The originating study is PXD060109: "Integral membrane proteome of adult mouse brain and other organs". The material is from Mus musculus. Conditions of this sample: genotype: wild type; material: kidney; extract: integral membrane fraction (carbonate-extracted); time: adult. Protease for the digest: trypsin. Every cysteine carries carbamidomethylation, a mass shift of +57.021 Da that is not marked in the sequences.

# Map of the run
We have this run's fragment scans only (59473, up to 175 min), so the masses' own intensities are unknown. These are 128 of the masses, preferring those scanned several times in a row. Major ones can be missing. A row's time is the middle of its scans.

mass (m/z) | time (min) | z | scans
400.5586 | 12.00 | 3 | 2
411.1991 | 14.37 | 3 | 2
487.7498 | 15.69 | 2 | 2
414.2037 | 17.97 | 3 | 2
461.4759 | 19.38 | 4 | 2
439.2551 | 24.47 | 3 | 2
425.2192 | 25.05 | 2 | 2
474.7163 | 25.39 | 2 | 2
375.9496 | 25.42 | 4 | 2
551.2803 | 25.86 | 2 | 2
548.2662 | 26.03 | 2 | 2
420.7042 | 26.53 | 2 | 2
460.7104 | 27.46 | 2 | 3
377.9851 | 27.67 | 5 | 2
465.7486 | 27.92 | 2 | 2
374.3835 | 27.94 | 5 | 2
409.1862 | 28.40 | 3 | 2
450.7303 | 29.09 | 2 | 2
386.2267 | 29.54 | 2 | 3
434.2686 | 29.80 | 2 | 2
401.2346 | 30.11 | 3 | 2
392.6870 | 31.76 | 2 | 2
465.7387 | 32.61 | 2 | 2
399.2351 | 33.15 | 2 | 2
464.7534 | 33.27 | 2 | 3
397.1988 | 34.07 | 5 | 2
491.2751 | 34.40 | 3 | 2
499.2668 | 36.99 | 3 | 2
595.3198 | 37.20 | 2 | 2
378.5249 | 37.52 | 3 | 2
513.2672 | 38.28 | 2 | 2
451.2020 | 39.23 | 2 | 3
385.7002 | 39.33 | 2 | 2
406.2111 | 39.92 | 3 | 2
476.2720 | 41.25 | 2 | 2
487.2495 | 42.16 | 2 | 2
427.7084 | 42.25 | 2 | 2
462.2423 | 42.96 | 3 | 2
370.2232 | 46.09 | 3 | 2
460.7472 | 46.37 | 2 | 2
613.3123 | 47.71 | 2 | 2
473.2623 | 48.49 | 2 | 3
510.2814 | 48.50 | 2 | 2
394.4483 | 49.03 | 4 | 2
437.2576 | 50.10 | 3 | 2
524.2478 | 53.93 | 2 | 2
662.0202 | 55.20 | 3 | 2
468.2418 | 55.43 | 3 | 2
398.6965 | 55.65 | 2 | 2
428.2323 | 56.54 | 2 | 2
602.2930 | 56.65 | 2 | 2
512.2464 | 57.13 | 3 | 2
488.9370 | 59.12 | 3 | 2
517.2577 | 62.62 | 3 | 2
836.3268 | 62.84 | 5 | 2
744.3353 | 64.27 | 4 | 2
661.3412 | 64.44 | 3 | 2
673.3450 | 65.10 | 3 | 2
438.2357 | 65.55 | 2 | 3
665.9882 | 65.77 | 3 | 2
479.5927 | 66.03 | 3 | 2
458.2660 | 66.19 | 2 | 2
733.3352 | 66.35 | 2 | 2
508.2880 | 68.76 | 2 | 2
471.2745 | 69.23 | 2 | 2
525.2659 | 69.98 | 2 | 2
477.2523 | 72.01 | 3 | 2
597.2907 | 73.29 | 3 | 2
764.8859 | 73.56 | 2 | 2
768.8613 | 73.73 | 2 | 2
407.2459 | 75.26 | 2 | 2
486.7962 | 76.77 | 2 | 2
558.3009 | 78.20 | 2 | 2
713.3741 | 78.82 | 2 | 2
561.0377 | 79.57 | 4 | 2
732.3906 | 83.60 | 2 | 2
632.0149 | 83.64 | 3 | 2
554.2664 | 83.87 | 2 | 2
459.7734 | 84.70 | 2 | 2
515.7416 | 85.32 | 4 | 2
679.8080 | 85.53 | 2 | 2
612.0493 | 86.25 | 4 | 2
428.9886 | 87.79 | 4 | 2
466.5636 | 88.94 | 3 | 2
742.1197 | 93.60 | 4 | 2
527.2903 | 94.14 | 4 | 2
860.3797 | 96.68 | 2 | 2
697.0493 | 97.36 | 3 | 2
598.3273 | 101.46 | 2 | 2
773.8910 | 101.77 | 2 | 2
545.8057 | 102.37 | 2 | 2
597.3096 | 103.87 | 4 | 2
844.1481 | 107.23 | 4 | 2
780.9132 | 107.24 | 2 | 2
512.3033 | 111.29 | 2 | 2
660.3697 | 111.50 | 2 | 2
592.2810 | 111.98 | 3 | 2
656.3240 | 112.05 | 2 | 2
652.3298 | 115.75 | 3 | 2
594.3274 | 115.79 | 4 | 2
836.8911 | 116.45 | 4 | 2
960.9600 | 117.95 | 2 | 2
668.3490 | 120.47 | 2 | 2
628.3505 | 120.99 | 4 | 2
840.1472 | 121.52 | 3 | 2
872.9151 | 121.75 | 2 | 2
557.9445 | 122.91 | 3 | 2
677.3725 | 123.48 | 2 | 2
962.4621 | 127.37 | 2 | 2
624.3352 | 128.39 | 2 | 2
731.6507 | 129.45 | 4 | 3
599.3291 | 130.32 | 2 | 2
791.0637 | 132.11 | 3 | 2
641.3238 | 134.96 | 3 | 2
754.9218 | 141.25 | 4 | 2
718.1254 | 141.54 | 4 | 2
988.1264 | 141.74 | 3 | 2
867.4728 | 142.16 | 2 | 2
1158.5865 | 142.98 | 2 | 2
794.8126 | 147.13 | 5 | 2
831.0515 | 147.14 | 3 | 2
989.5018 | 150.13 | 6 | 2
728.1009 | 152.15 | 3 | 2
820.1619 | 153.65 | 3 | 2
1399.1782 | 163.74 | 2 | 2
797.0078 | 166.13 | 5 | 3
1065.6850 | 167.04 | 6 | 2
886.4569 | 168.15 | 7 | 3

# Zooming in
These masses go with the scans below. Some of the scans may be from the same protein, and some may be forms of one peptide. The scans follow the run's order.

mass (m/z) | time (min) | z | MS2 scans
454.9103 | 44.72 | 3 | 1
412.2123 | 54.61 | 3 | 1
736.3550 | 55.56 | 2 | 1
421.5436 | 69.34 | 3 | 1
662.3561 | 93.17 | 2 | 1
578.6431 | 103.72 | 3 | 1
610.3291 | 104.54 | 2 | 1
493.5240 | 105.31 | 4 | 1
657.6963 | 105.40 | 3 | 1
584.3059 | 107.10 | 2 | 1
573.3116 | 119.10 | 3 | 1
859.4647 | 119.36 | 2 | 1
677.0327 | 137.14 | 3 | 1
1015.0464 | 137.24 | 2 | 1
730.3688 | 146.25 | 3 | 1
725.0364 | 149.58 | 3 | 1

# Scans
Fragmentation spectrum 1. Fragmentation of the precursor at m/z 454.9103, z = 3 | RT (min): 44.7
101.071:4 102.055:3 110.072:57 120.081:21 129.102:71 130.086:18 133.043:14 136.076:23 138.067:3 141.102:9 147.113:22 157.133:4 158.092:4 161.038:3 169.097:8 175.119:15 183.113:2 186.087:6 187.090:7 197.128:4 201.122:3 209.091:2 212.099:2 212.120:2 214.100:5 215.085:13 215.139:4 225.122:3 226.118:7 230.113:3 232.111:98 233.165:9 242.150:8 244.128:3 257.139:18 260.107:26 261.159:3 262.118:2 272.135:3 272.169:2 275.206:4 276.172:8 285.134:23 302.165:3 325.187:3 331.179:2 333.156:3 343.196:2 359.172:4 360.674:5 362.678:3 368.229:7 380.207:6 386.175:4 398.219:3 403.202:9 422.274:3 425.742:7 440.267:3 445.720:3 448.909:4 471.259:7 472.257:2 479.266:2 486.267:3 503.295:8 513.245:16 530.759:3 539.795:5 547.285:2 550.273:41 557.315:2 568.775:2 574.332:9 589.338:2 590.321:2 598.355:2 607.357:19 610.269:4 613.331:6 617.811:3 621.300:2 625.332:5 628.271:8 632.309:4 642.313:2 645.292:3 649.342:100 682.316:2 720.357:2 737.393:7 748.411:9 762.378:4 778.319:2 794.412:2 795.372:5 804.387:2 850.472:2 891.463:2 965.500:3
Peak labels: 101.071 [immonium Q], 110.072 [immonium H], 120.081 [immonium F], 129.102 [y(1)-18], 130.086 [y(1)-17], 147.113 [y(1)], 257.139 [a(2)], 275.206 [y(2)], 285.134 [b(2)], 333.156 [int. GQF], 368.229 [y(6)^2], 380.207 [b(3)-18], 398.219 [b(3)], 422.274 [y(3)], 425.742 [y(7)^2], 448.909 [prec-18^3], 513.245 [b(4)], 539.795 [y(9)^2], 590.321 [y(5)-17], 607.357 [y(5)], 610.269 [b(5)-18], 613.331 [y(10)^2], 628.271 [b(5)], 795.372 [b(7)-18], 850.472 [y(7)], 965.500 [y(8)]
Putative IDs:
* HFLDDKGQFKK	very high, 99%
From: Cytochrome P450 2A4 (Cyp2a4, P15392) (or a close relative)

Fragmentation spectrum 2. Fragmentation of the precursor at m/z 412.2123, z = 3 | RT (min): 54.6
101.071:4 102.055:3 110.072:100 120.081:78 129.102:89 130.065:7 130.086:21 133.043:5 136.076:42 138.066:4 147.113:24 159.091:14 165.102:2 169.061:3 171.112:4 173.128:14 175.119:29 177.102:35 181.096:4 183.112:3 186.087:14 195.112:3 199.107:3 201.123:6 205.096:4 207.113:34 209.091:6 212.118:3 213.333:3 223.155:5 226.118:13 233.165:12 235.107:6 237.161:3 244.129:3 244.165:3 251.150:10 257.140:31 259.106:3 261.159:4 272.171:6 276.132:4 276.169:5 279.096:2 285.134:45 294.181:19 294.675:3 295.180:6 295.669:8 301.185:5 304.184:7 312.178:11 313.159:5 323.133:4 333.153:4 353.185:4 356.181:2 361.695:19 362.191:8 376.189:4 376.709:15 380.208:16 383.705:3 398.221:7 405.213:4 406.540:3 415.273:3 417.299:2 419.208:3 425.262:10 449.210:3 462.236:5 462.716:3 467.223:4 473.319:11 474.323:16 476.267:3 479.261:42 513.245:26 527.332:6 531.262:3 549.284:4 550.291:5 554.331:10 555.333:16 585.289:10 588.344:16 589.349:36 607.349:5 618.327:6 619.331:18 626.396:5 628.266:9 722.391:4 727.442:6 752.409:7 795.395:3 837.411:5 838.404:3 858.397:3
Compared with scan 1, the neutral mass is about 128.09 Da lighter. Shared peaks include that scan's b(2), b(3), b(4), b(5) and y(1). Moved by the same mass, divided by the ion's charge: that scan's y(3) to 294.181 (y(2) here), y(5) to 479.261 (y(4) here), y(6)^2 to 304.184 (y(5)^2 here), y(7)^2 to 361.695 (y(6)^2 here), y(8) to 837.411 (y(7) here).
Peak labels: 101.071 [immonium Q], 110.072 [immonium H], 120.081 [immonium F], 129.102 [y(1)-18], 130.086 [y(1)-17], 147.113 [y(1)], 186.087 [int. GQ], 233.165 [int. FL-28], 244.129 [int. DK], 257.140 [a(2)], 261.159 [int. FL], 276.132 [int. QF], 276.169 [y(2)-18], 285.134 [b(2)], 294.181 [y(2)], 295.669 [y(5)-17^2], 304.184 [y(5)^2], 333.153 [int. GQF], 353.185 [y(6)-17^2], 361.695 [y(6)^2], 376.189 [int. FLD], 380.208 [b(3)-18], 398.221 [b(3)], 405.213 [y(3)-17], 406.540 [prec-17^3], 419.208 [y(7)^2], 462.236 [y(4)-17], 462.716 [b(8)-17^2], 479.261 [y(4)], 513.245 [b(4)], 549.284 [y(9)^2], 628.266 [b(5)], 837.411 [y(7)]
Putative IDs:
* HFLDDKGQFK	very high, 99%
From: Cytochrome P450 2A4 (Cyp2a4, P15392) (or a close relative)
Looks chimeric with: HLESWCIHR/3 at m/z 413.20, with 175.119 [y(1)], 251.150 [b(2)], 312.178 [y(2)], 425.262 [y(3)], 467.223 [b(4)], 585.289 [y(4)], 858.397 [y(6)]

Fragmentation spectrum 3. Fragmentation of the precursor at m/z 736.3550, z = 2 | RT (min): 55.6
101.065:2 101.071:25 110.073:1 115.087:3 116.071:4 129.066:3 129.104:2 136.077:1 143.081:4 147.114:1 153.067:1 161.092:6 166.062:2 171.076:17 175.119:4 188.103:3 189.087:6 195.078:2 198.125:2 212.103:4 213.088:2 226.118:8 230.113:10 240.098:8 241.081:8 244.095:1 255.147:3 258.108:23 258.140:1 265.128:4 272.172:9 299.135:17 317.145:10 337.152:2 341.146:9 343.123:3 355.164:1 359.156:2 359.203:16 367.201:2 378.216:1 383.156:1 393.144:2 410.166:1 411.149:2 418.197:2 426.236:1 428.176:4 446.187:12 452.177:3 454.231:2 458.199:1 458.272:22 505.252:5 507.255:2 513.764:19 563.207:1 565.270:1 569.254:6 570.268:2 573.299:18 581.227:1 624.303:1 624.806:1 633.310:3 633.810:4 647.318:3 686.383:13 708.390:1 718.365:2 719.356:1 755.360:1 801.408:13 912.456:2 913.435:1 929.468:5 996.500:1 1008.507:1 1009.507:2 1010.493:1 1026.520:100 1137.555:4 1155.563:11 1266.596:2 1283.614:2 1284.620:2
Peak labels: 101.071 [immonium Q], 161.092 [a(2)], 171.076 [b(2)-18], 175.119 [y(1)], 189.087 [b(2)], 198.125 [int. PQ-28], 212.103 [int. TQ-18], 226.118 [int. PQ], 230.113 [int. TQ], 240.098 [int. QE-18], 244.095 [int. QD], 255.147 [y(2)-17], 258.108 [int. QE], 272.172 [y(2)], 299.135 [b(3)-18], 317.145 [b(3)], 341.146 [int. PQD], 359.156 [int. TQE], 359.203 [y(3)], 428.176 [b(4)-18], 446.187 [b(4)], 454.231 [int. PQDI], 458.272 [y(4)], 505.252 [y(9)-17^2], 513.764 [y(9)^2], 569.254 [int. PQDID], 573.299 [y(5)], 633.310 [y(11)-18^2], 633.810 [y(11)-18^2 isotope], 686.383 [y(6)], 801.408 [y(7)], 929.468 [y(8)], 1008.507 [y(9)-18], 1026.520 [y(9)], 1137.555 [y(10)-18], 1155.563 [y(10)], 1266.596 [y(11)-17], 1283.614 [y(11)], 1284.620 [y(11) isotope]
Putative IDs:
* STQEPQDIDVSPR	very high, 99%
From: Cytochrome P450 2A4 (Cyp2a4, P15392)

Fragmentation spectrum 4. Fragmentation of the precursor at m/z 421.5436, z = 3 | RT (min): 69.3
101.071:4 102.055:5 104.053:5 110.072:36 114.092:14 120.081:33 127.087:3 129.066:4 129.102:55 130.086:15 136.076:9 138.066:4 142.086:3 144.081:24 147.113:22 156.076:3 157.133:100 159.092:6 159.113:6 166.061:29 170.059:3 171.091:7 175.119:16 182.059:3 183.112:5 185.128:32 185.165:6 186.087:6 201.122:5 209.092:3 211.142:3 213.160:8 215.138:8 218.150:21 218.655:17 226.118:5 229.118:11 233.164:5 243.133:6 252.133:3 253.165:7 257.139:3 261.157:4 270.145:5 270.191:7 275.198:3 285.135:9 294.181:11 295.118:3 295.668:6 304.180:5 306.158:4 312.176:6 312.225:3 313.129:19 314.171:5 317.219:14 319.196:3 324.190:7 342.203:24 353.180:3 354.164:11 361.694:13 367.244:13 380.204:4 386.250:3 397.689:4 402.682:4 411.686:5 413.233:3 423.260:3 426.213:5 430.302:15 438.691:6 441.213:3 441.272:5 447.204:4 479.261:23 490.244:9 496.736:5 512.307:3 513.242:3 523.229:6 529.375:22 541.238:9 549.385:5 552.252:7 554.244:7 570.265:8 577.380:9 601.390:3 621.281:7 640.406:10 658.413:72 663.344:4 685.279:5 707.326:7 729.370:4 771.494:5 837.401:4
Relative to scan 2, this peptide measures about 27.99 Da heavier. The peaks in common include that scan's y(1), y(2), y(4), y(5)^2, y(6)^2 and y(7). Shifted by that mass: scan 2's b(2) to 313.129, b(3) to 426.213, b(4) to 541.238.
Peak labels: 101.071 [immonium Q], 110.072 [immonium H], 120.081 [immonium F], 129.102 [y(1)-18], 130.086 [y(1)-17], 138.066 [a(1)], 147.113 [y(1)], 166.061 [b(1)], 285.135 [a(2)], 294.181 [y(2)], 295.118 [b(2)-18], 295.668 [y(5)-17^2], 304.180 [y(5)^2], 313.129 [b(2)], 353.180 [y(6)-17^2], 361.694 [y(6)^2], 426.213 [b(3)], 479.261 [y(4)], 513.242 [a(4)], 523.229 [b(4)-18], 541.238 [b(4)], 837.401 [y(7)]
Putative IDs:
* (fo)-HFLDDKGQFK	high, 85%
From: Cytochrome P450 2A4 (Cyp2a4, P15392) (or a close relative)

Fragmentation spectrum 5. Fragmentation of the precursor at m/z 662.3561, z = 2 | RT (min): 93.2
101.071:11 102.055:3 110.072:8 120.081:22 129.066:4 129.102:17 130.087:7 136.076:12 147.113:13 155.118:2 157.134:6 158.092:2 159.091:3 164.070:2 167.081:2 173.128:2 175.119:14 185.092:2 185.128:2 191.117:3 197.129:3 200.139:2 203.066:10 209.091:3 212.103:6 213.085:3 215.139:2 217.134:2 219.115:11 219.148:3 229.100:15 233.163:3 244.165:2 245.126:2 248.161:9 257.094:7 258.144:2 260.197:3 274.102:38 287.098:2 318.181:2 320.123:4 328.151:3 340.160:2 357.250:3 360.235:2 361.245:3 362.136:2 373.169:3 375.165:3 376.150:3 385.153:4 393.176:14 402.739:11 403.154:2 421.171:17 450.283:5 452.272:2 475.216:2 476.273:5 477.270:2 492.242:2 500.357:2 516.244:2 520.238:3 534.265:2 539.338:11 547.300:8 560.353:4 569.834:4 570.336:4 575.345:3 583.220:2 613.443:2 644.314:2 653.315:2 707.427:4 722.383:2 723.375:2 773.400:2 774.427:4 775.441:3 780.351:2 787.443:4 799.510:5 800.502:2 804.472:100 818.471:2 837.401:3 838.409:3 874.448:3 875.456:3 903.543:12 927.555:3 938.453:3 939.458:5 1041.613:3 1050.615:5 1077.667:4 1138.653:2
Peak labels: 120.081 [immonium F], 158.092 [y(1)-17], 175.119 [y(1)], 191.117 [int. AF-28], 197.129 [int. VP], 203.066 [b(2)], 217.134 [int. PF-28], 219.115 [int. AF], 245.126 [int. PF], 258.144 [int. SIG], 274.102 [b(3)], 318.181 [int. AFV], 360.235 [y(3)], 393.176 [a(4)], 402.739 [y(7)^2], 403.154 [b(4)-18], 421.171 [b(4)], 452.272 [y(8)^2], 492.242 [a(5)], 520.238 [b(5)], 560.353 [y(5)], 707.427 [y(6)], 787.443 [y(7)-17], 804.472 [y(7)], 903.543 [y(8)], 1050.615 [y(9)]
Putative IDs:
* SDAFVPFSIGKR	very high, 99%
From: Cytochrome P450 2A4 (Cyp2a4, P15392)

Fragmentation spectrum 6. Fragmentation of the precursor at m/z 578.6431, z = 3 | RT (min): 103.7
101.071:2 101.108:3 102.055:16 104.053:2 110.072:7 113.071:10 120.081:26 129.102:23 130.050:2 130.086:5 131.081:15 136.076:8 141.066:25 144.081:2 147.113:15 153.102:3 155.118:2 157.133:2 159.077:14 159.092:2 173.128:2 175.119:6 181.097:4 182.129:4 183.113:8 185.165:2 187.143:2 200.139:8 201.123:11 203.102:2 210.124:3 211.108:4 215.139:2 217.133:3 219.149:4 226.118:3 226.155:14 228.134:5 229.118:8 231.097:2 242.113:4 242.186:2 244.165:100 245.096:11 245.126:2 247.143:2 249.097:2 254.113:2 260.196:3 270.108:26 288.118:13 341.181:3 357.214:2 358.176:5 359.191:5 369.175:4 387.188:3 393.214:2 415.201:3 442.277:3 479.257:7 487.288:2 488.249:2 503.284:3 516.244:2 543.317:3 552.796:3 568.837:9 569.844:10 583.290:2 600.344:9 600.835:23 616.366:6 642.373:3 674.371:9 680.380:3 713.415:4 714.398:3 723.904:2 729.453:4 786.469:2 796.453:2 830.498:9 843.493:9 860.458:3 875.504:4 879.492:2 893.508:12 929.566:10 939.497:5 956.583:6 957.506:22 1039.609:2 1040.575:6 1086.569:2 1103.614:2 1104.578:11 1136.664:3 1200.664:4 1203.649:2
Peak labels: 101.108 [immonium K], 102.055 [immonium E], 104.053 [immonium M], 120.081 [immonium F], 129.102 [y(1)-18], 130.086 [y(1)-17], 131.081 [a(2)], 141.066 [b(2)-18], 147.113 [y(1)], 159.077 [b(2)], 201.123 [int. EV-28], 203.102 [int. TE-28], 211.108 [int. EV-18], 217.133 [int. FP-28], 219.149 [int. VF-28], 226.155 [y(2)-18], 229.118 [int. EV], 231.097 [int. TE], 242.186 [int. LK], 244.165 [y(2)], 245.096 [int. PM(ox)], 245.126 [int. FP], 247.143 [int. VF], 270.108 [b(3)-18], 288.118 [b(3)], 341.181 [y(3)-18], 357.214 [int. LKD], 358.176 [int. PM(ox)L], 359.191 [y(3)], 369.175 [b(4)-18], 387.188 [b(4)], 415.201 [int. PM(ox)LG], 487.288 [y(4)], 516.244 [b(5)-18], 568.837 [y(11)-64^2], 600.835 [y(11)^2], 642.373 [y(12)-64^2], 674.371 [y(12)^2], 723.904 [y(13)^2], 786.469 [y(7)], 843.493 [y(8)], 956.583 [y(9)], 1039.609 [y(10)-64], 1103.614 [y(10)], 1136.664 [y(11)-64], 1200.664 [y(11)]
Putative IDs:
* GTEVFPM(ox)LGSVLKDPK	very high, 99%
From: Cytochrome P450 2A4 (Cyp2a4, P15392) (or a close relative)
Looks chimeric with: QVVTLLNELK/2 at m/z 578.85, with 228.134 [b(2)], 260.196 [y(2)], 503.284 [y(4)], 616.366 [y(5)], 729.453 [y(6)], 830.498 [y(7)], 929.566 [y(8)]

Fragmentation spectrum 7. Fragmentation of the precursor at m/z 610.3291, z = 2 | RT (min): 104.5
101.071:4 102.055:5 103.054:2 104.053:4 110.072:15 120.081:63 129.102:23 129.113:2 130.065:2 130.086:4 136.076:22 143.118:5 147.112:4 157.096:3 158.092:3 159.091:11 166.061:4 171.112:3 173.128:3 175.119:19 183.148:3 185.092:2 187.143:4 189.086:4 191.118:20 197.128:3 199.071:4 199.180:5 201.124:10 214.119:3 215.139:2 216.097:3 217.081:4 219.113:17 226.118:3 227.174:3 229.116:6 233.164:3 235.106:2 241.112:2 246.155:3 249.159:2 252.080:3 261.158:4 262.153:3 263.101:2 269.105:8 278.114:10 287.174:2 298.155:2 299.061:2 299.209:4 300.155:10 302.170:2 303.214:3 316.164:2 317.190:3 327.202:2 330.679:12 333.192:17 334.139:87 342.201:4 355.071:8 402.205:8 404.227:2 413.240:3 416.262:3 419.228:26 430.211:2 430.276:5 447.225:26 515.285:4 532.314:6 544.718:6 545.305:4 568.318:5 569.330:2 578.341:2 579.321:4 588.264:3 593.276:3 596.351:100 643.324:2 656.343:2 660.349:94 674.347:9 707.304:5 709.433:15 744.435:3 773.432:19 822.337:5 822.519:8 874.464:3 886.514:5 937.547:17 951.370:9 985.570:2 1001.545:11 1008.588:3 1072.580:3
Peak labels: 104.053 [immonium M], 120.081 [immonium F], 129.113 [immonium R], 143.118 [int. GL-28], 158.092 [y(1)-17], 171.112 [int. GL], 175.119 [y(1)], 191.118 [a(2)], 199.180 [int. LI-28], 201.124 [int. DL-28], 219.113 [b(2)], 227.174 [int. LI], 229.116 [int. DL], 246.155 [y(2)], 300.155 [int. ADL], 330.679 [y(6)^2], 334.139 [b(3)], 342.201 [int. DLI], 413.240 [int. ADLI], 416.262 [y(4)], 419.228 [a(4)], 447.225 [b(4)], 596.351 [y(6)-64], 643.324 [y(6)-17], 660.349 [y(6)], 709.433 [y(7)-64], 773.432 [y(7)], 822.519 [y(8)-64], 886.514 [y(8)], 937.547 [y(9)-64], 1001.545 [y(9)], 1008.588 [y(10)-64], 1072.580 [y(10)]
Putative IDs:
* FADLIPM(ox)GLAR	very high, 99%
From: Cytochrome P450 2A4 (Cyp2a4, P15392)

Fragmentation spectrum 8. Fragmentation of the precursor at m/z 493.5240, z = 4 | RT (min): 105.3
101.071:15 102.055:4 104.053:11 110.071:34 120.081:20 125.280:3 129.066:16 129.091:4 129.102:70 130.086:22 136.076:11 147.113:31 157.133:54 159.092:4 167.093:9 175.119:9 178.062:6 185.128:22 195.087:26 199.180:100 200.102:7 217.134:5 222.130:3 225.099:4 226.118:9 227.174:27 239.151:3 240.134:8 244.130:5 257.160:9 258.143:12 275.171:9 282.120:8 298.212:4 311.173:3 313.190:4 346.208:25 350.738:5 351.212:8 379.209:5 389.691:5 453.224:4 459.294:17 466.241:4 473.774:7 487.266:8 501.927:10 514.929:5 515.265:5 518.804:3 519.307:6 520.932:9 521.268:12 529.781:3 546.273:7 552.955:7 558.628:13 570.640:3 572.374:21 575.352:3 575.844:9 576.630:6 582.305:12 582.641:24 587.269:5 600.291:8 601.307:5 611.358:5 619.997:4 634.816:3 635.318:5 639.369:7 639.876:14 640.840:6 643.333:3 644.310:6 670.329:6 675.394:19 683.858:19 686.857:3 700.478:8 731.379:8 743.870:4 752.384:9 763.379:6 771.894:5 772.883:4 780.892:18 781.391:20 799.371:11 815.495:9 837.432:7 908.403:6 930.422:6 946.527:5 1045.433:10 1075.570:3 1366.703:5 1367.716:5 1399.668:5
Peak labels: 101.071 [immonium Q], 102.055 [immonium E], 104.053 [immonium M], 110.071 [immonium H], 120.081 [immonium F], 129.102 [y(1)-18], 130.086 [y(1)-17], 147.113 [y(1)], 157.133 [int. IA-28], 167.093 [int. GH-28], 185.128 [int. IA], 195.087 [int. GH], 199.180 [a(2)], 200.102 [int. AQ], 225.099 [int. HS], 227.174 [b(2)], 244.130 [int. DK], 257.160 [y(2)-18], 258.143 [y(2)-17], 275.171 [y(2)], 282.120 [int. GHS], 298.212 [b(3)], 346.208 [y(3)], 350.738 [y(6)^2], 379.209 [int. ALGH], 459.294 [y(4)], 473.774 [y(8)^2], 501.927 [y(13)^3], 520.932 [y(14)^3], 521.268 [y(14)^3 isotope], 529.781 [y(9)-17^2], 558.628 [y(15)^3], 572.374 [y(5)], 582.305 [y(16)^3], 582.641 [y(16)^3 isotope], 619.997 [y(17)^3], 683.858 [y(12)^2], 700.478 [y(6)], 743.870 [y(13)-17^2], 752.384 [y(13)^2], 771.894 [y(14)-18^2], 780.892 [y(14)^2], 781.391 [y(14)^2 isotope], 815.495 [y(7)], 837.432 [y(15)^2], 946.527 [y(8)], 1075.570 [y(9)], 1366.703 [y(12)], 1367.716 [y(12) isotope]
Putative IDs:
* IIALGHSGFEMDKLIAQK	very high, 99%
From: 5'-nucleotidase (Nt5e, Q61503)

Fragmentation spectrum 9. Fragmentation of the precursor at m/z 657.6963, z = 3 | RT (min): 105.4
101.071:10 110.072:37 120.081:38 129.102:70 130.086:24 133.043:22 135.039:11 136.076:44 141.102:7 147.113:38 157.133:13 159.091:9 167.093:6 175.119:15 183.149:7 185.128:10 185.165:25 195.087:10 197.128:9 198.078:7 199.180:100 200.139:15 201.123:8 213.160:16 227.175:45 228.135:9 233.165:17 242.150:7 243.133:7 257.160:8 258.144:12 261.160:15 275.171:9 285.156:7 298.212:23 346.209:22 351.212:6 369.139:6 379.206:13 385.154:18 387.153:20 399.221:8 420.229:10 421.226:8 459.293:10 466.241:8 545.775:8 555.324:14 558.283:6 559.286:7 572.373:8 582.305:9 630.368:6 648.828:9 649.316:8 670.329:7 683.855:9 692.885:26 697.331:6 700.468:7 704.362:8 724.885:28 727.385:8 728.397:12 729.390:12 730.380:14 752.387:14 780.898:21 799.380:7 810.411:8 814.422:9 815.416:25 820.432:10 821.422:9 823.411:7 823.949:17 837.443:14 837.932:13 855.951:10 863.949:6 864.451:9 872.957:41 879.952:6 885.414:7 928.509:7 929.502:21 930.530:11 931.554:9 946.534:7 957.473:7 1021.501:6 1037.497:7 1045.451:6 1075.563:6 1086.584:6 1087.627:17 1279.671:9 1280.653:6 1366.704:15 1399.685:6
The same neutral mass as scan 8, in a different charge state and at about the same time. Recurring here: scan 8's y(6), y(8), y(12), y(12)^2, y(13)^2, y(14)^2, y(15)^2 and y(16)^3.
Peak labels: 101.071 [immonium Q], 110.072 [immonium H], 120.081 [immonium F], 129.102 [y(1)-18], 130.086 [y(1)-17], 147.113 [y(1)], 199.180 [a(2)], 227.175 [b(2)], 242.150 [int. ALG], 257.160 [y(2)-18], 258.144 [y(2)-17], 275.171 [y(2)], 298.212 [b(3)], 346.209 [y(3)], 379.206 [int. ALGH], 459.293 [y(4)], 572.373 [y(5)], 582.305 [y(16)^3], 683.855 [y(12)^2], 700.468 [y(6)], 752.387 [y(13)^2], 780.898 [y(14)^2], 837.443 [y(15)^2], 863.949 [y(16)-18^2], 864.451 [y(16)-17^2], 872.957 [y(16)^2], 929.502 [y(17)^2], 946.534 [y(8)], 1279.671 [y(11)], 1366.704 [y(12)], 1399.685 [b(13)]
Putative IDs:
* IIALGHSGFEMDKLIAQK	very high, 99%
From: 5'-nucleotidase (Nt5e, Q61503)

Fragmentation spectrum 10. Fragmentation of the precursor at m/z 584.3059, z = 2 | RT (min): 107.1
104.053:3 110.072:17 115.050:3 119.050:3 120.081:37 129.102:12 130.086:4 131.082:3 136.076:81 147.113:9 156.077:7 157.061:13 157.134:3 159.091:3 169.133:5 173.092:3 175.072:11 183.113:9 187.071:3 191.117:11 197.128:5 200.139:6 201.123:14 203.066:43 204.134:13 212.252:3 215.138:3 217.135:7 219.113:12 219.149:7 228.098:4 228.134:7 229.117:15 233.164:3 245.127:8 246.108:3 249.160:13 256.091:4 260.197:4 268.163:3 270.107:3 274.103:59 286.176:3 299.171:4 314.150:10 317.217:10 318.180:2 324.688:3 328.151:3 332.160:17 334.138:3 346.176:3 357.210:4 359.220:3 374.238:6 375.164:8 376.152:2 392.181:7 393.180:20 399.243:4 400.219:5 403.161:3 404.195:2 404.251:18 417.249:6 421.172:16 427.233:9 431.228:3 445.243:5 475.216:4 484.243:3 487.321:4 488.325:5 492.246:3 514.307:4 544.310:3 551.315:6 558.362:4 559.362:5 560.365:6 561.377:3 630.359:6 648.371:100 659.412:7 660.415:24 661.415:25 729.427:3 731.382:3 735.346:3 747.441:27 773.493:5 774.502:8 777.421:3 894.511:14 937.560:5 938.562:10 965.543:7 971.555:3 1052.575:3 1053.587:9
Against scan 5, this peptide measures about 156.10 Da lighter. Shared peaks include that scan's b(2), b(3) and b(4). Shifted by that mass, divided by the ion's charge: that scan's y(3) to 204.134 (y(2) here), y(5) to 404.251 (y(4) here), y(6) to 551.315 (y(5) here), y(7) to 648.371 (y(6) here), y(7)^2 to 324.688 (y(6)^2 here).
Peak labels: 120.081 [immonium F], 129.102 [y(1)-18], 130.086 [y(1)-17], 147.113 [y(1)], 169.133 [int. VP-28], 175.072 [a(2)], 183.113 [int. SI-18], 187.071 [int. DA], 191.117 [int. AF-28], 197.128 [int. VP], 201.123 [int. SI], 203.066 [b(2)], 204.134 [y(2)], 217.135 [int. PF-28], 219.113 [int. AF], 245.127 [int. PF], 246.108 [a(3)], 256.091 [b(3)-18], 274.103 [b(3)], 314.150 [int. PFS-18], 317.217 [y(3)], 318.180 [int. AFV], 324.688 [y(6)^2], 332.160 [int. PFS], 334.138 [int. DAF], 403.161 [b(4)-18], 404.251 [y(4)], 421.172 [b(4)], 431.228 [int. VPFS], 445.243 [int. PFSI], 551.315 [y(5)], 630.359 [y(6)-18], 648.371 [y(6)], 729.427 [y(7)-18], 747.441 [y(7)], 894.511 [y(8)], 965.543 [y(9)]
Putative IDs:
* SDAFVPFSIGK	very high, 99%
From: Cytochrome P450 2A4 (Cyp2a4, P15392)

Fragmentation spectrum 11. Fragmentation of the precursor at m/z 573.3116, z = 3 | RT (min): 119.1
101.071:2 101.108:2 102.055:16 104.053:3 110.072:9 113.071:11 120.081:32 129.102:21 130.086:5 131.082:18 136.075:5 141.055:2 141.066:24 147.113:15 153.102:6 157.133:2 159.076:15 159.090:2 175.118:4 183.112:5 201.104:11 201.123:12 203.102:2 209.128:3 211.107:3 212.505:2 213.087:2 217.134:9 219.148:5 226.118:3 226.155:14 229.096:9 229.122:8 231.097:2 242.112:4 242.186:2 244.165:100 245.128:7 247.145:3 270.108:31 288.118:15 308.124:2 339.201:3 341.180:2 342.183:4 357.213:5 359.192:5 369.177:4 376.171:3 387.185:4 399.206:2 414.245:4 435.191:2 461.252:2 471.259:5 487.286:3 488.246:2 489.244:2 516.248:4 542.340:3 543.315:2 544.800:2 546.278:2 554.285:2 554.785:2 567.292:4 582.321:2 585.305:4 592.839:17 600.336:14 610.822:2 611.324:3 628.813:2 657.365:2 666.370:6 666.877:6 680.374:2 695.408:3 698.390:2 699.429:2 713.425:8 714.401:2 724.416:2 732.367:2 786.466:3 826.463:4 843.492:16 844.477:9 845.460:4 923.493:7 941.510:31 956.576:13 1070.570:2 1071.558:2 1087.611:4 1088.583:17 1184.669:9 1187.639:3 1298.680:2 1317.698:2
Compared with scan 6, this peptide measures about 15.99 Da lighter. Shared peaks include scan 6's b(4), y(1), y(2), y(3), y(4), y(7), y(8) and y(9). Shifted by that mass, divided by the ion's charge: that scan's y(10) to 1087.611, y(11) to 1184.669, y(11)^2 to 592.839, y(12)^2 to 666.370.
Peak labels: 101.108 [immonium K], 102.055 [immonium E], 104.053 [immonium M], 120.081 [immonium F], 129.102 [y(1)-18], 130.086 [y(1)-17], 131.082 [a(2)], 141.066 [b(2)-18], 147.113 [y(1)], 159.076 [b(2)], 203.102 [int. TE-28], 213.087 [int. DP], 217.134 [int. FP-28], 219.148 [int. VF-28], 226.155 [y(2)-18], 231.097 [int. TE], 242.186 [int. LK], 244.165 [y(2)], 245.128 [int. FP], 247.145 [int. VF], 270.108 [b(3)-18], 288.118 [b(3)], 341.180 [y(3)-18], 342.183 [int. PML], 357.213 [int. LKD], 359.192 [y(3)], 369.177 [b(4)-18], 376.171 [int. FPM], 387.185 [b(4)], 399.206 [int. PMLG], 487.286 [y(4)], 516.248 [b(5)-18], 585.305 [int. PMLGSV], 592.839 [y(11)^2], 657.365 [y(12)-18^2], 666.370 [y(12)^2], 666.877 [y(12)^2 isotope], 680.374 [b(13)^2], 786.466 [y(7)], 826.463 [y(8)-17], 843.492 [y(8)], 956.576 [y(9)], 1087.611 [y(10)], 1184.669 [y(11)]
Putative IDs:
* GTEVFPMLGSVLKDPK	very high, 99%
From: Cytochrome P450 2A4 (Cyp2a4, P15392) (or a close relative)

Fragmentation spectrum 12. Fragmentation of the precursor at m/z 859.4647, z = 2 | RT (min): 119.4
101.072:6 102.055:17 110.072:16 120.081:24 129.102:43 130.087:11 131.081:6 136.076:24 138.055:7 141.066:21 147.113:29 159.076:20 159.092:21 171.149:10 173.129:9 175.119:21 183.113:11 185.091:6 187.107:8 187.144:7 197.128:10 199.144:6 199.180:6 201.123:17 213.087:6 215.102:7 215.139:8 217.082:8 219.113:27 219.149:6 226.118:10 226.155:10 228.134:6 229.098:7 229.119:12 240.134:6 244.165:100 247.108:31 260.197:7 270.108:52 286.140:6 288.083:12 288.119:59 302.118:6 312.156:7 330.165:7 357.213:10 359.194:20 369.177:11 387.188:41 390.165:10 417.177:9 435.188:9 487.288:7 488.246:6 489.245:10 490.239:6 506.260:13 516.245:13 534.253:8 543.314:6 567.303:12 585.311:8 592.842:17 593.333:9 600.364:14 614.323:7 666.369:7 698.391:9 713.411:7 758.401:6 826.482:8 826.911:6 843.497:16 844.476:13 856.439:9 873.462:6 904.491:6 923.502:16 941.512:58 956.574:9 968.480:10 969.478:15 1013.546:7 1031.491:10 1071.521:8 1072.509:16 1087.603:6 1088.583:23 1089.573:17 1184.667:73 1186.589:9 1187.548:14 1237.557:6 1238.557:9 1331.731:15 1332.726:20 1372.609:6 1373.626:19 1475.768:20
The same neutral mass as scan 11, at another charge and at about the same time. Shared peaks include scan 11's y(3), y(4), y(8), y(9), y(10), y(11), y(11)^2 and y(12)^2.
Peak labels: 102.055 [immonium E], 120.081 [immonium F], 129.102 [y(1)-18], 130.087 [y(1)-17], 131.081 [a(2)], 141.066 [b(2)-18], 147.113 [y(1)], 159.076 [b(2)], 226.155 [y(2)-18], 244.165 [y(2)], 270.108 [b(3)-18], 288.119 [b(3)], 312.156 [int. TEV-18], 330.165 [int. TEV], 357.213 [int. LKD], 359.194 [y(3)], 369.177 [b(4)-18], 387.188 [b(4)], 487.288 [y(4)], 506.260 [a(5)], 516.245 [b(5)-18], 534.253 [b(5)], 592.842 [y(11)^2], 600.364 [y(5)], 666.369 [y(12)^2], 826.482 [y(8)-17], 843.497 [y(8)], 956.574 [y(9)], 1087.603 [y(10)], 1184.667 [y(11)], 1331.731 [y(12)], 1332.726 [y(12) isotope]
Putative IDs:
* GTEVFPMLGSVLKDPK	very high, 99%
From: Cytochrome P450 2A4 (Cyp2a4, P15392) (or a close relative)

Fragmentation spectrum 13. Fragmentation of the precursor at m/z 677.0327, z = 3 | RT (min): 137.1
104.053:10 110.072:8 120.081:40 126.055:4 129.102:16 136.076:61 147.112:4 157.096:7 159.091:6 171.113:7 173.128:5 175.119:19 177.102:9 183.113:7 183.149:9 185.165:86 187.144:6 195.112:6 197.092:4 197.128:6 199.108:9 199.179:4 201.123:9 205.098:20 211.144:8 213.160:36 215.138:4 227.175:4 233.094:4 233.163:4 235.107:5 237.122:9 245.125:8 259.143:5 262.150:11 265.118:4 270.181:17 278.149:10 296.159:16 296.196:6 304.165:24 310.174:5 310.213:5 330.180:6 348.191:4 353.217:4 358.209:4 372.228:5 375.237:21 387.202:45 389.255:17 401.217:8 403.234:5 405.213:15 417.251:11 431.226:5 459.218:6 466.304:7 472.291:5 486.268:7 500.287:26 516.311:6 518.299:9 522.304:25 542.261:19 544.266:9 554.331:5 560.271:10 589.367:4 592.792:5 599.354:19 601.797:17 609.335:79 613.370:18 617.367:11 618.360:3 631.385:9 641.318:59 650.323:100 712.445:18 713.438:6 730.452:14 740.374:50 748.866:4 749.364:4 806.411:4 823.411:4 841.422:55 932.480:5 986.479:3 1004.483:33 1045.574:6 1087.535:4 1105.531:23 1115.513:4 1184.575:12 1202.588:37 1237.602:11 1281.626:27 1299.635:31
Peak labels: 104.053 [immonium M], 120.081 [immonium F], 129.102 [int. VG-28], 136.076 [immonium Y], 157.096 [int. VG], 171.113 [int. PT-28], 173.128 [int. VT-28], 175.119 [y(1)], 177.102 [int. GF-28], 183.113 [int. VT-18], 183.149 [int. IP-28], 185.165 [a(2)], 187.144 [int. TI-28], 195.112 [int. PP], 197.128 [int. TI-18], 199.108 [int. PT], 201.123 [int. VT], 205.098 [int. GF], 211.144 [int. IP], 213.160 [b(2)], 215.138 [int. TI], 233.094 [int. TM], 235.107 [int. SF], 237.122 [int. TY-28], 245.125 [y(2)-17], 262.150 [y(2)], 265.118 [int. TY], 270.181 [b(3)], 278.149 [int. PPT-18], 296.159 [int. PPT], 304.165 [int. VGF], 330.180 [int. FVT-18], 348.191 [int. FVT], 358.209 [y(3)-17], 375.237 [y(3)], 389.255 [a(4)], 403.234 [int. VGFV], 405.213 [int. GFVT], 417.251 [b(4)], 516.311 [b(5)], 522.304 [y(4)], 544.266 [y(9)-18^2], 560.271 [int. PPTYT], 589.367 [a(6)], 592.792 [y(10)-18^2], 599.354 [b(6)-18], 601.797 [y(10)^2], 609.335 [y(5)], 617.367 [b(6)], 641.318 [y(11)-18^2], 650.323 [y(11)^2], 712.445 [b(7)-18], 730.452 [b(7)], 740.374 [y(6)], 748.866 [y(13)-17^2], 749.364 [y(13)-17^2 isotope], 823.411 [y(7)-18], 841.422 [y(7)], 986.479 [y(8)-18], 1004.483 [y(8)], 1087.535 [y(9)-18], 1105.531 [y(9)], 1184.575 [y(10)-18], 1202.588 [y(10)], 1281.626 [y(11)-18], 1299.635 [y(11)]
Putative IDs:
* LVGFVTIPPTYTMSFLSR	very high, 99%
From: Cytochrome P450 2A4 (Cyp2a4, P15392)

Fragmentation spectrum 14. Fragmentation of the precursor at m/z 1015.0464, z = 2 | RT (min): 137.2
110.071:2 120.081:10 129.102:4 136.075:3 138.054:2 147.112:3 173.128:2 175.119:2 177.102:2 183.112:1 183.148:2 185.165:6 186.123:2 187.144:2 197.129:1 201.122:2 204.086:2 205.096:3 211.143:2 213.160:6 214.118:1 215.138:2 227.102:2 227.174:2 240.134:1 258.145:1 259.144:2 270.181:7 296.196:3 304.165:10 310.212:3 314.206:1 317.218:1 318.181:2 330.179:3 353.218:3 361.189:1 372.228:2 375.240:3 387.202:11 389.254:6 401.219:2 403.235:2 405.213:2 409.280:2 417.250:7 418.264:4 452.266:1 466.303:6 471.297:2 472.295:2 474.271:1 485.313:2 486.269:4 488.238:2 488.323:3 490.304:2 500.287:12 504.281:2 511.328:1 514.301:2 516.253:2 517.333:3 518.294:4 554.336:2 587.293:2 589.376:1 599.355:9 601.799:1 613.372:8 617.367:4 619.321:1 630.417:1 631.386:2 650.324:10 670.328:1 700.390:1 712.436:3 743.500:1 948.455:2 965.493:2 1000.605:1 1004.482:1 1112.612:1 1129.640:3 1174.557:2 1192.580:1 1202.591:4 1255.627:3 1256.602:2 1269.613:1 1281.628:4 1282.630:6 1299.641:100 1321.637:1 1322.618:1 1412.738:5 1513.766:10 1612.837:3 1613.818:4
The same neutral mass as scan 13, in a different charge state and at about the same time. Shared peaks include scan 13's b(6), y(1), y(3), y(8), y(10), y(10)^2, y(11) and y(11)^2.
Peak labels: 120.081 [immonium F], 136.075 [immonium Y], 173.128 [int. VT-28], 175.119 [y(1)], 177.102 [int. GF-28], 183.112 [int. VT-18], 183.148 [int. IP-28], 185.165 [a(2)], 187.144 [int. TI-28], 197.129 [int. TI-18], 201.122 [int. VT], 205.096 [int. GF], 211.143 [int. IP], 213.160 [b(2)], 215.138 [int. TI], 270.181 [b(3)], 296.196 [int. VTI-18], 304.165 [int. VGF], 314.206 [int. VTI], 375.240 [y(3)], 389.254 [a(4)], 403.235 [int. VGFV], 405.213 [int. GFVT], 417.250 [b(4)], 589.376 [a(6)], 599.355 [b(6)-18], 601.799 [y(10)^2], 617.367 [b(6)], 650.324 [y(11)^2], 712.436 [b(7)-18], 1004.482 [y(8)], 1202.591 [y(10)], 1281.628 [y(11)-18], 1282.630 [y(11)-17], 1299.641 [y(11)], 1412.738 [y(12)], 1513.766 [y(13)], 1612.837 [y(14)]
Putative IDs:
* LVGFVTIPPTYTMSFLSR	very high, 99%
From: Cytochrome P450 2A4 (Cyp2a4, P15392)

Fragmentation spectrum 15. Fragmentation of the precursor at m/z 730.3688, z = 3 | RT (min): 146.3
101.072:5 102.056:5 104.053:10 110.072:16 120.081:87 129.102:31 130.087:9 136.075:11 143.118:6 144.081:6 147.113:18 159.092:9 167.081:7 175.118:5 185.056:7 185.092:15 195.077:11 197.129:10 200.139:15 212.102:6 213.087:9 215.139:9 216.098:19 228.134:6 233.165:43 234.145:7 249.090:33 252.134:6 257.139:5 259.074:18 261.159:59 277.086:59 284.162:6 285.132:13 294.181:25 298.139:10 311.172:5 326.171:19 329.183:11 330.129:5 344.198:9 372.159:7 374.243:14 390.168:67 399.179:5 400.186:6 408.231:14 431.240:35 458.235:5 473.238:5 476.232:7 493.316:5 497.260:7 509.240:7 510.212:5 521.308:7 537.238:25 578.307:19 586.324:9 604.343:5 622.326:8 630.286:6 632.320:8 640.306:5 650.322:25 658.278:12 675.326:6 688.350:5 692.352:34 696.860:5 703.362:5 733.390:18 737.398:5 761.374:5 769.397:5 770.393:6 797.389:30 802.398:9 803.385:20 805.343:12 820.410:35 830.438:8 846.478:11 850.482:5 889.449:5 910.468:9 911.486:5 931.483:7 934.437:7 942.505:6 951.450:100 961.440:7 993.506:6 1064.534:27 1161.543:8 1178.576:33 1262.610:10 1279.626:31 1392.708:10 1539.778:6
Peak labels: 101.072 [immonium Q], 102.056 [immonium E], 104.053 [immonium M], 110.072 [immonium H], 120.081 [immonium F], 129.102 [y(1)-18], 130.087 [y(1)-17], 147.113 [y(1)], 197.129 [int. LT-18], 200.139 [int. NI-28], 213.087 [b(2)-64], 215.139 [int. LT], 216.098 [int. TN], 228.134 [int. NI], 233.165 [int. LF-28], 249.090 [a(2)], 257.139 [int. FH-28], 259.074 [b(2)-18], 261.159 [int. LF], 277.086 [b(2)], 285.132 [int. FH], 294.181 [y(2)], 311.172 [int. LTN-18], 326.171 [b(3)-64], 329.183 [int. LTN], 372.159 [b(3)-18], 374.243 [int. LFL], 390.168 [b(3)], 399.179 [int. NFH], 408.231 [int. FLF], 431.240 [y(3)], 473.238 [b(4)-64], 476.232 [y(7)^2], 509.240 [a(4)], 521.308 [int. LFLF], 537.238 [b(4)], 578.307 [y(4)], 586.324 [b(5)-64], 622.326 [a(5)], 650.322 [b(5)], 675.326 [y(5)-17], 688.350 [y(11)-17^2], 692.352 [y(5)], 696.860 [y(11)^2], 733.390 [b(6)-64], 769.397 [a(6)], 770.393 [y(12)^2], 797.389 [b(6)], 803.385 [y(6)-17], 820.410 [y(6)], 846.478 [b(7)-64], 910.468 [b(7)], 951.450 [y(7)], 993.506 [b(8)-18], 1064.534 [y(8)], 1161.543 [y(9)-17], 1178.576 [y(9)], 1279.626 [y(10)], 1392.708 [y(11)], 1539.778 [y(12)]
Putative IDs:
* M(ox)ELFLFLTNIMQNFHFK	very high, 99%
From: Cytochrome P450 2A4 (Cyp2a4, P15392) (or a close relative)

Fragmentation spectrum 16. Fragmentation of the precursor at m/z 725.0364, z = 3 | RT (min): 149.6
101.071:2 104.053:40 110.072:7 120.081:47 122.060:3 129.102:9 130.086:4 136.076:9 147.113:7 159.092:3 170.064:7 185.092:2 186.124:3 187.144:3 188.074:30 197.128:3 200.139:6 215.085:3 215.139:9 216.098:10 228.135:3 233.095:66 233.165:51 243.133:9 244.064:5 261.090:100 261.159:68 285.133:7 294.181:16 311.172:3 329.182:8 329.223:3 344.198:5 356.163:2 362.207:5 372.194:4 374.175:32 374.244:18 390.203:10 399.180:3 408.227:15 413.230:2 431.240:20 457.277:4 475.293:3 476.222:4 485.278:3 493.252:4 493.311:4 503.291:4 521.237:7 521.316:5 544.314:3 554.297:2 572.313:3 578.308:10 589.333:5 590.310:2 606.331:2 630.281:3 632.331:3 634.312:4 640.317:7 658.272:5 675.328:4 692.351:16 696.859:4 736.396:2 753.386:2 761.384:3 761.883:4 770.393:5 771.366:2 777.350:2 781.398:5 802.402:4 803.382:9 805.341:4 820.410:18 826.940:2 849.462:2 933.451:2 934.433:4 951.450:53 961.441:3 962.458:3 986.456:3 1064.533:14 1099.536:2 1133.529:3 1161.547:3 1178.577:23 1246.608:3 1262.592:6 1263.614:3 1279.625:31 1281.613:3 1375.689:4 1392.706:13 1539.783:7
Compared with scan 15, the neutral mass is about 16.00 Da lighter. The peaks in common include scan 15's y(7), y(8), y(9), y(10), y(11), y(11)^2, y(12) and y(12)^2. Shifted by that mass: that scan's b(2) to 261.090, b(3) to 374.175, b(4) to 521.237, b(6) to 781.398.
Peak labels: 101.071 [immonium Q], 104.053 [immonium M], 110.072 [immonium H], 120.081 [immonium F], 129.102 [y(1)-18], 130.086 [y(1)-17], 147.113 [y(1)], 187.144 [int. LT-28], 197.128 [int. LT-18], 200.139 [int. NI-28], 215.139 [int. LT], 216.098 [int. TN], 228.135 [int. NI], 233.095 [a(2)], 233.165 [int. LF-28], 243.133 [int. EL], 261.090 [b(2)], 261.159 [int. LF], 285.133 [int. FH], 294.181 [y(2)], 311.172 [int. LTN-18], 329.182 [int. LTN], 344.198 [int. FLT-18], 356.163 [b(3)-18], 362.207 [int. FLT], 372.194 [int. ELF-18], 374.175 [b(3)], 374.244 [int. LFL], 390.203 [int. ELF], 399.180 [int. NFH], 408.227 [int. FLF], 413.230 [y(3)-18], 431.240 [y(3)], 475.293 [int. LFLT], 521.237 [b(4)], 578.308 [y(4)], 640.317 [y(10)^2], 675.328 [y(5)-17], 692.351 [y(5)], 696.859 [y(11)^2], 761.384 [y(12)-18^2], 761.883 [y(12)-17^2], 770.393 [y(12)^2], 781.398 [b(6)], 803.382 [y(6)-17], 820.410 [y(6)], 826.940 [y(13)^2], 951.450 [y(7)], 1064.533 [y(8)], 1161.547 [y(9)-17], 1178.577 [y(9)], 1262.592 [y(10)-17], 1279.625 [y(10)], 1375.689 [y(11)-17], 1392.706 [y(11)], 1539.783 [y(12)]
Putative IDs:
* MELFLFLTNIMQNFHFK	very high, 99%
From: Cytochrome P450 2A4 (Cyp2a4, P15392) (or a close relative)

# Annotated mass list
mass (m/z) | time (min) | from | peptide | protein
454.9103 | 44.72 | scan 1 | HFLDDKGQFKK | Cyp2a4 (or a close relative)
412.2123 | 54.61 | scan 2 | HFLDDKGQFK | Cyp2a4 (or a close relative)
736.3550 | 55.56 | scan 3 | STQEPQDIDVSPR | Cyp2a4
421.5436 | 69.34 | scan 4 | (fo)-HFLDDKGQFK | Cyp2a4 (or a close relative)
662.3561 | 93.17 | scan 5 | SDAFVPFSIGKR | Cyp2a4
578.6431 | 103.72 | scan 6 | GTEVFPM(ox)LGSVLKDPK | Cyp2a4 (or a close relative)
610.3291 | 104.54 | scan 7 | FADLIPM(ox)GLAR | Cyp2a4
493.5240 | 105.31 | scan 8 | IIALGHSGFEMDKLIAQK | Nt5e
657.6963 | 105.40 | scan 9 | IIALGHSGFEMDKLIAQK | Nt5e
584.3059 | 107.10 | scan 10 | SDAFVPFSIGK | Cyp2a4
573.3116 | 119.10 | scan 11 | GTEVFPMLGSVLKDPK | Cyp2a4 (or a close relative)
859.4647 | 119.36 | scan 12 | GTEVFPMLGSVLKDPK | Cyp2a4 (or a close relative)
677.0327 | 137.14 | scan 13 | LVGFVTIPPTYTMSFLSR | Cyp2a4
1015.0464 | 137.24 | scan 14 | LVGFVTIPPTYTMSFLSR | Cyp2a4
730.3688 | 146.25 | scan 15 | M(ox)ELFLFLTNIMQNFHFK | Cyp2a4 (or a close relative)
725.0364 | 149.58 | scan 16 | MELFLFLTNIMQNFHFK | Cyp2a4 (or a close relative)

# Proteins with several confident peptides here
- Scans 1, 2, 3, 4, 5, 6, 7, 10, 11, 12, 13, 14, 15 and 16: 9 peptides of Cytochrome P450 2A4 (Cyp2a4, P15392). These scans cover residues 362-372, 388-403, 415-437 and 447-494 of its 494 residues. 4 of the peptides could also come from a close relative.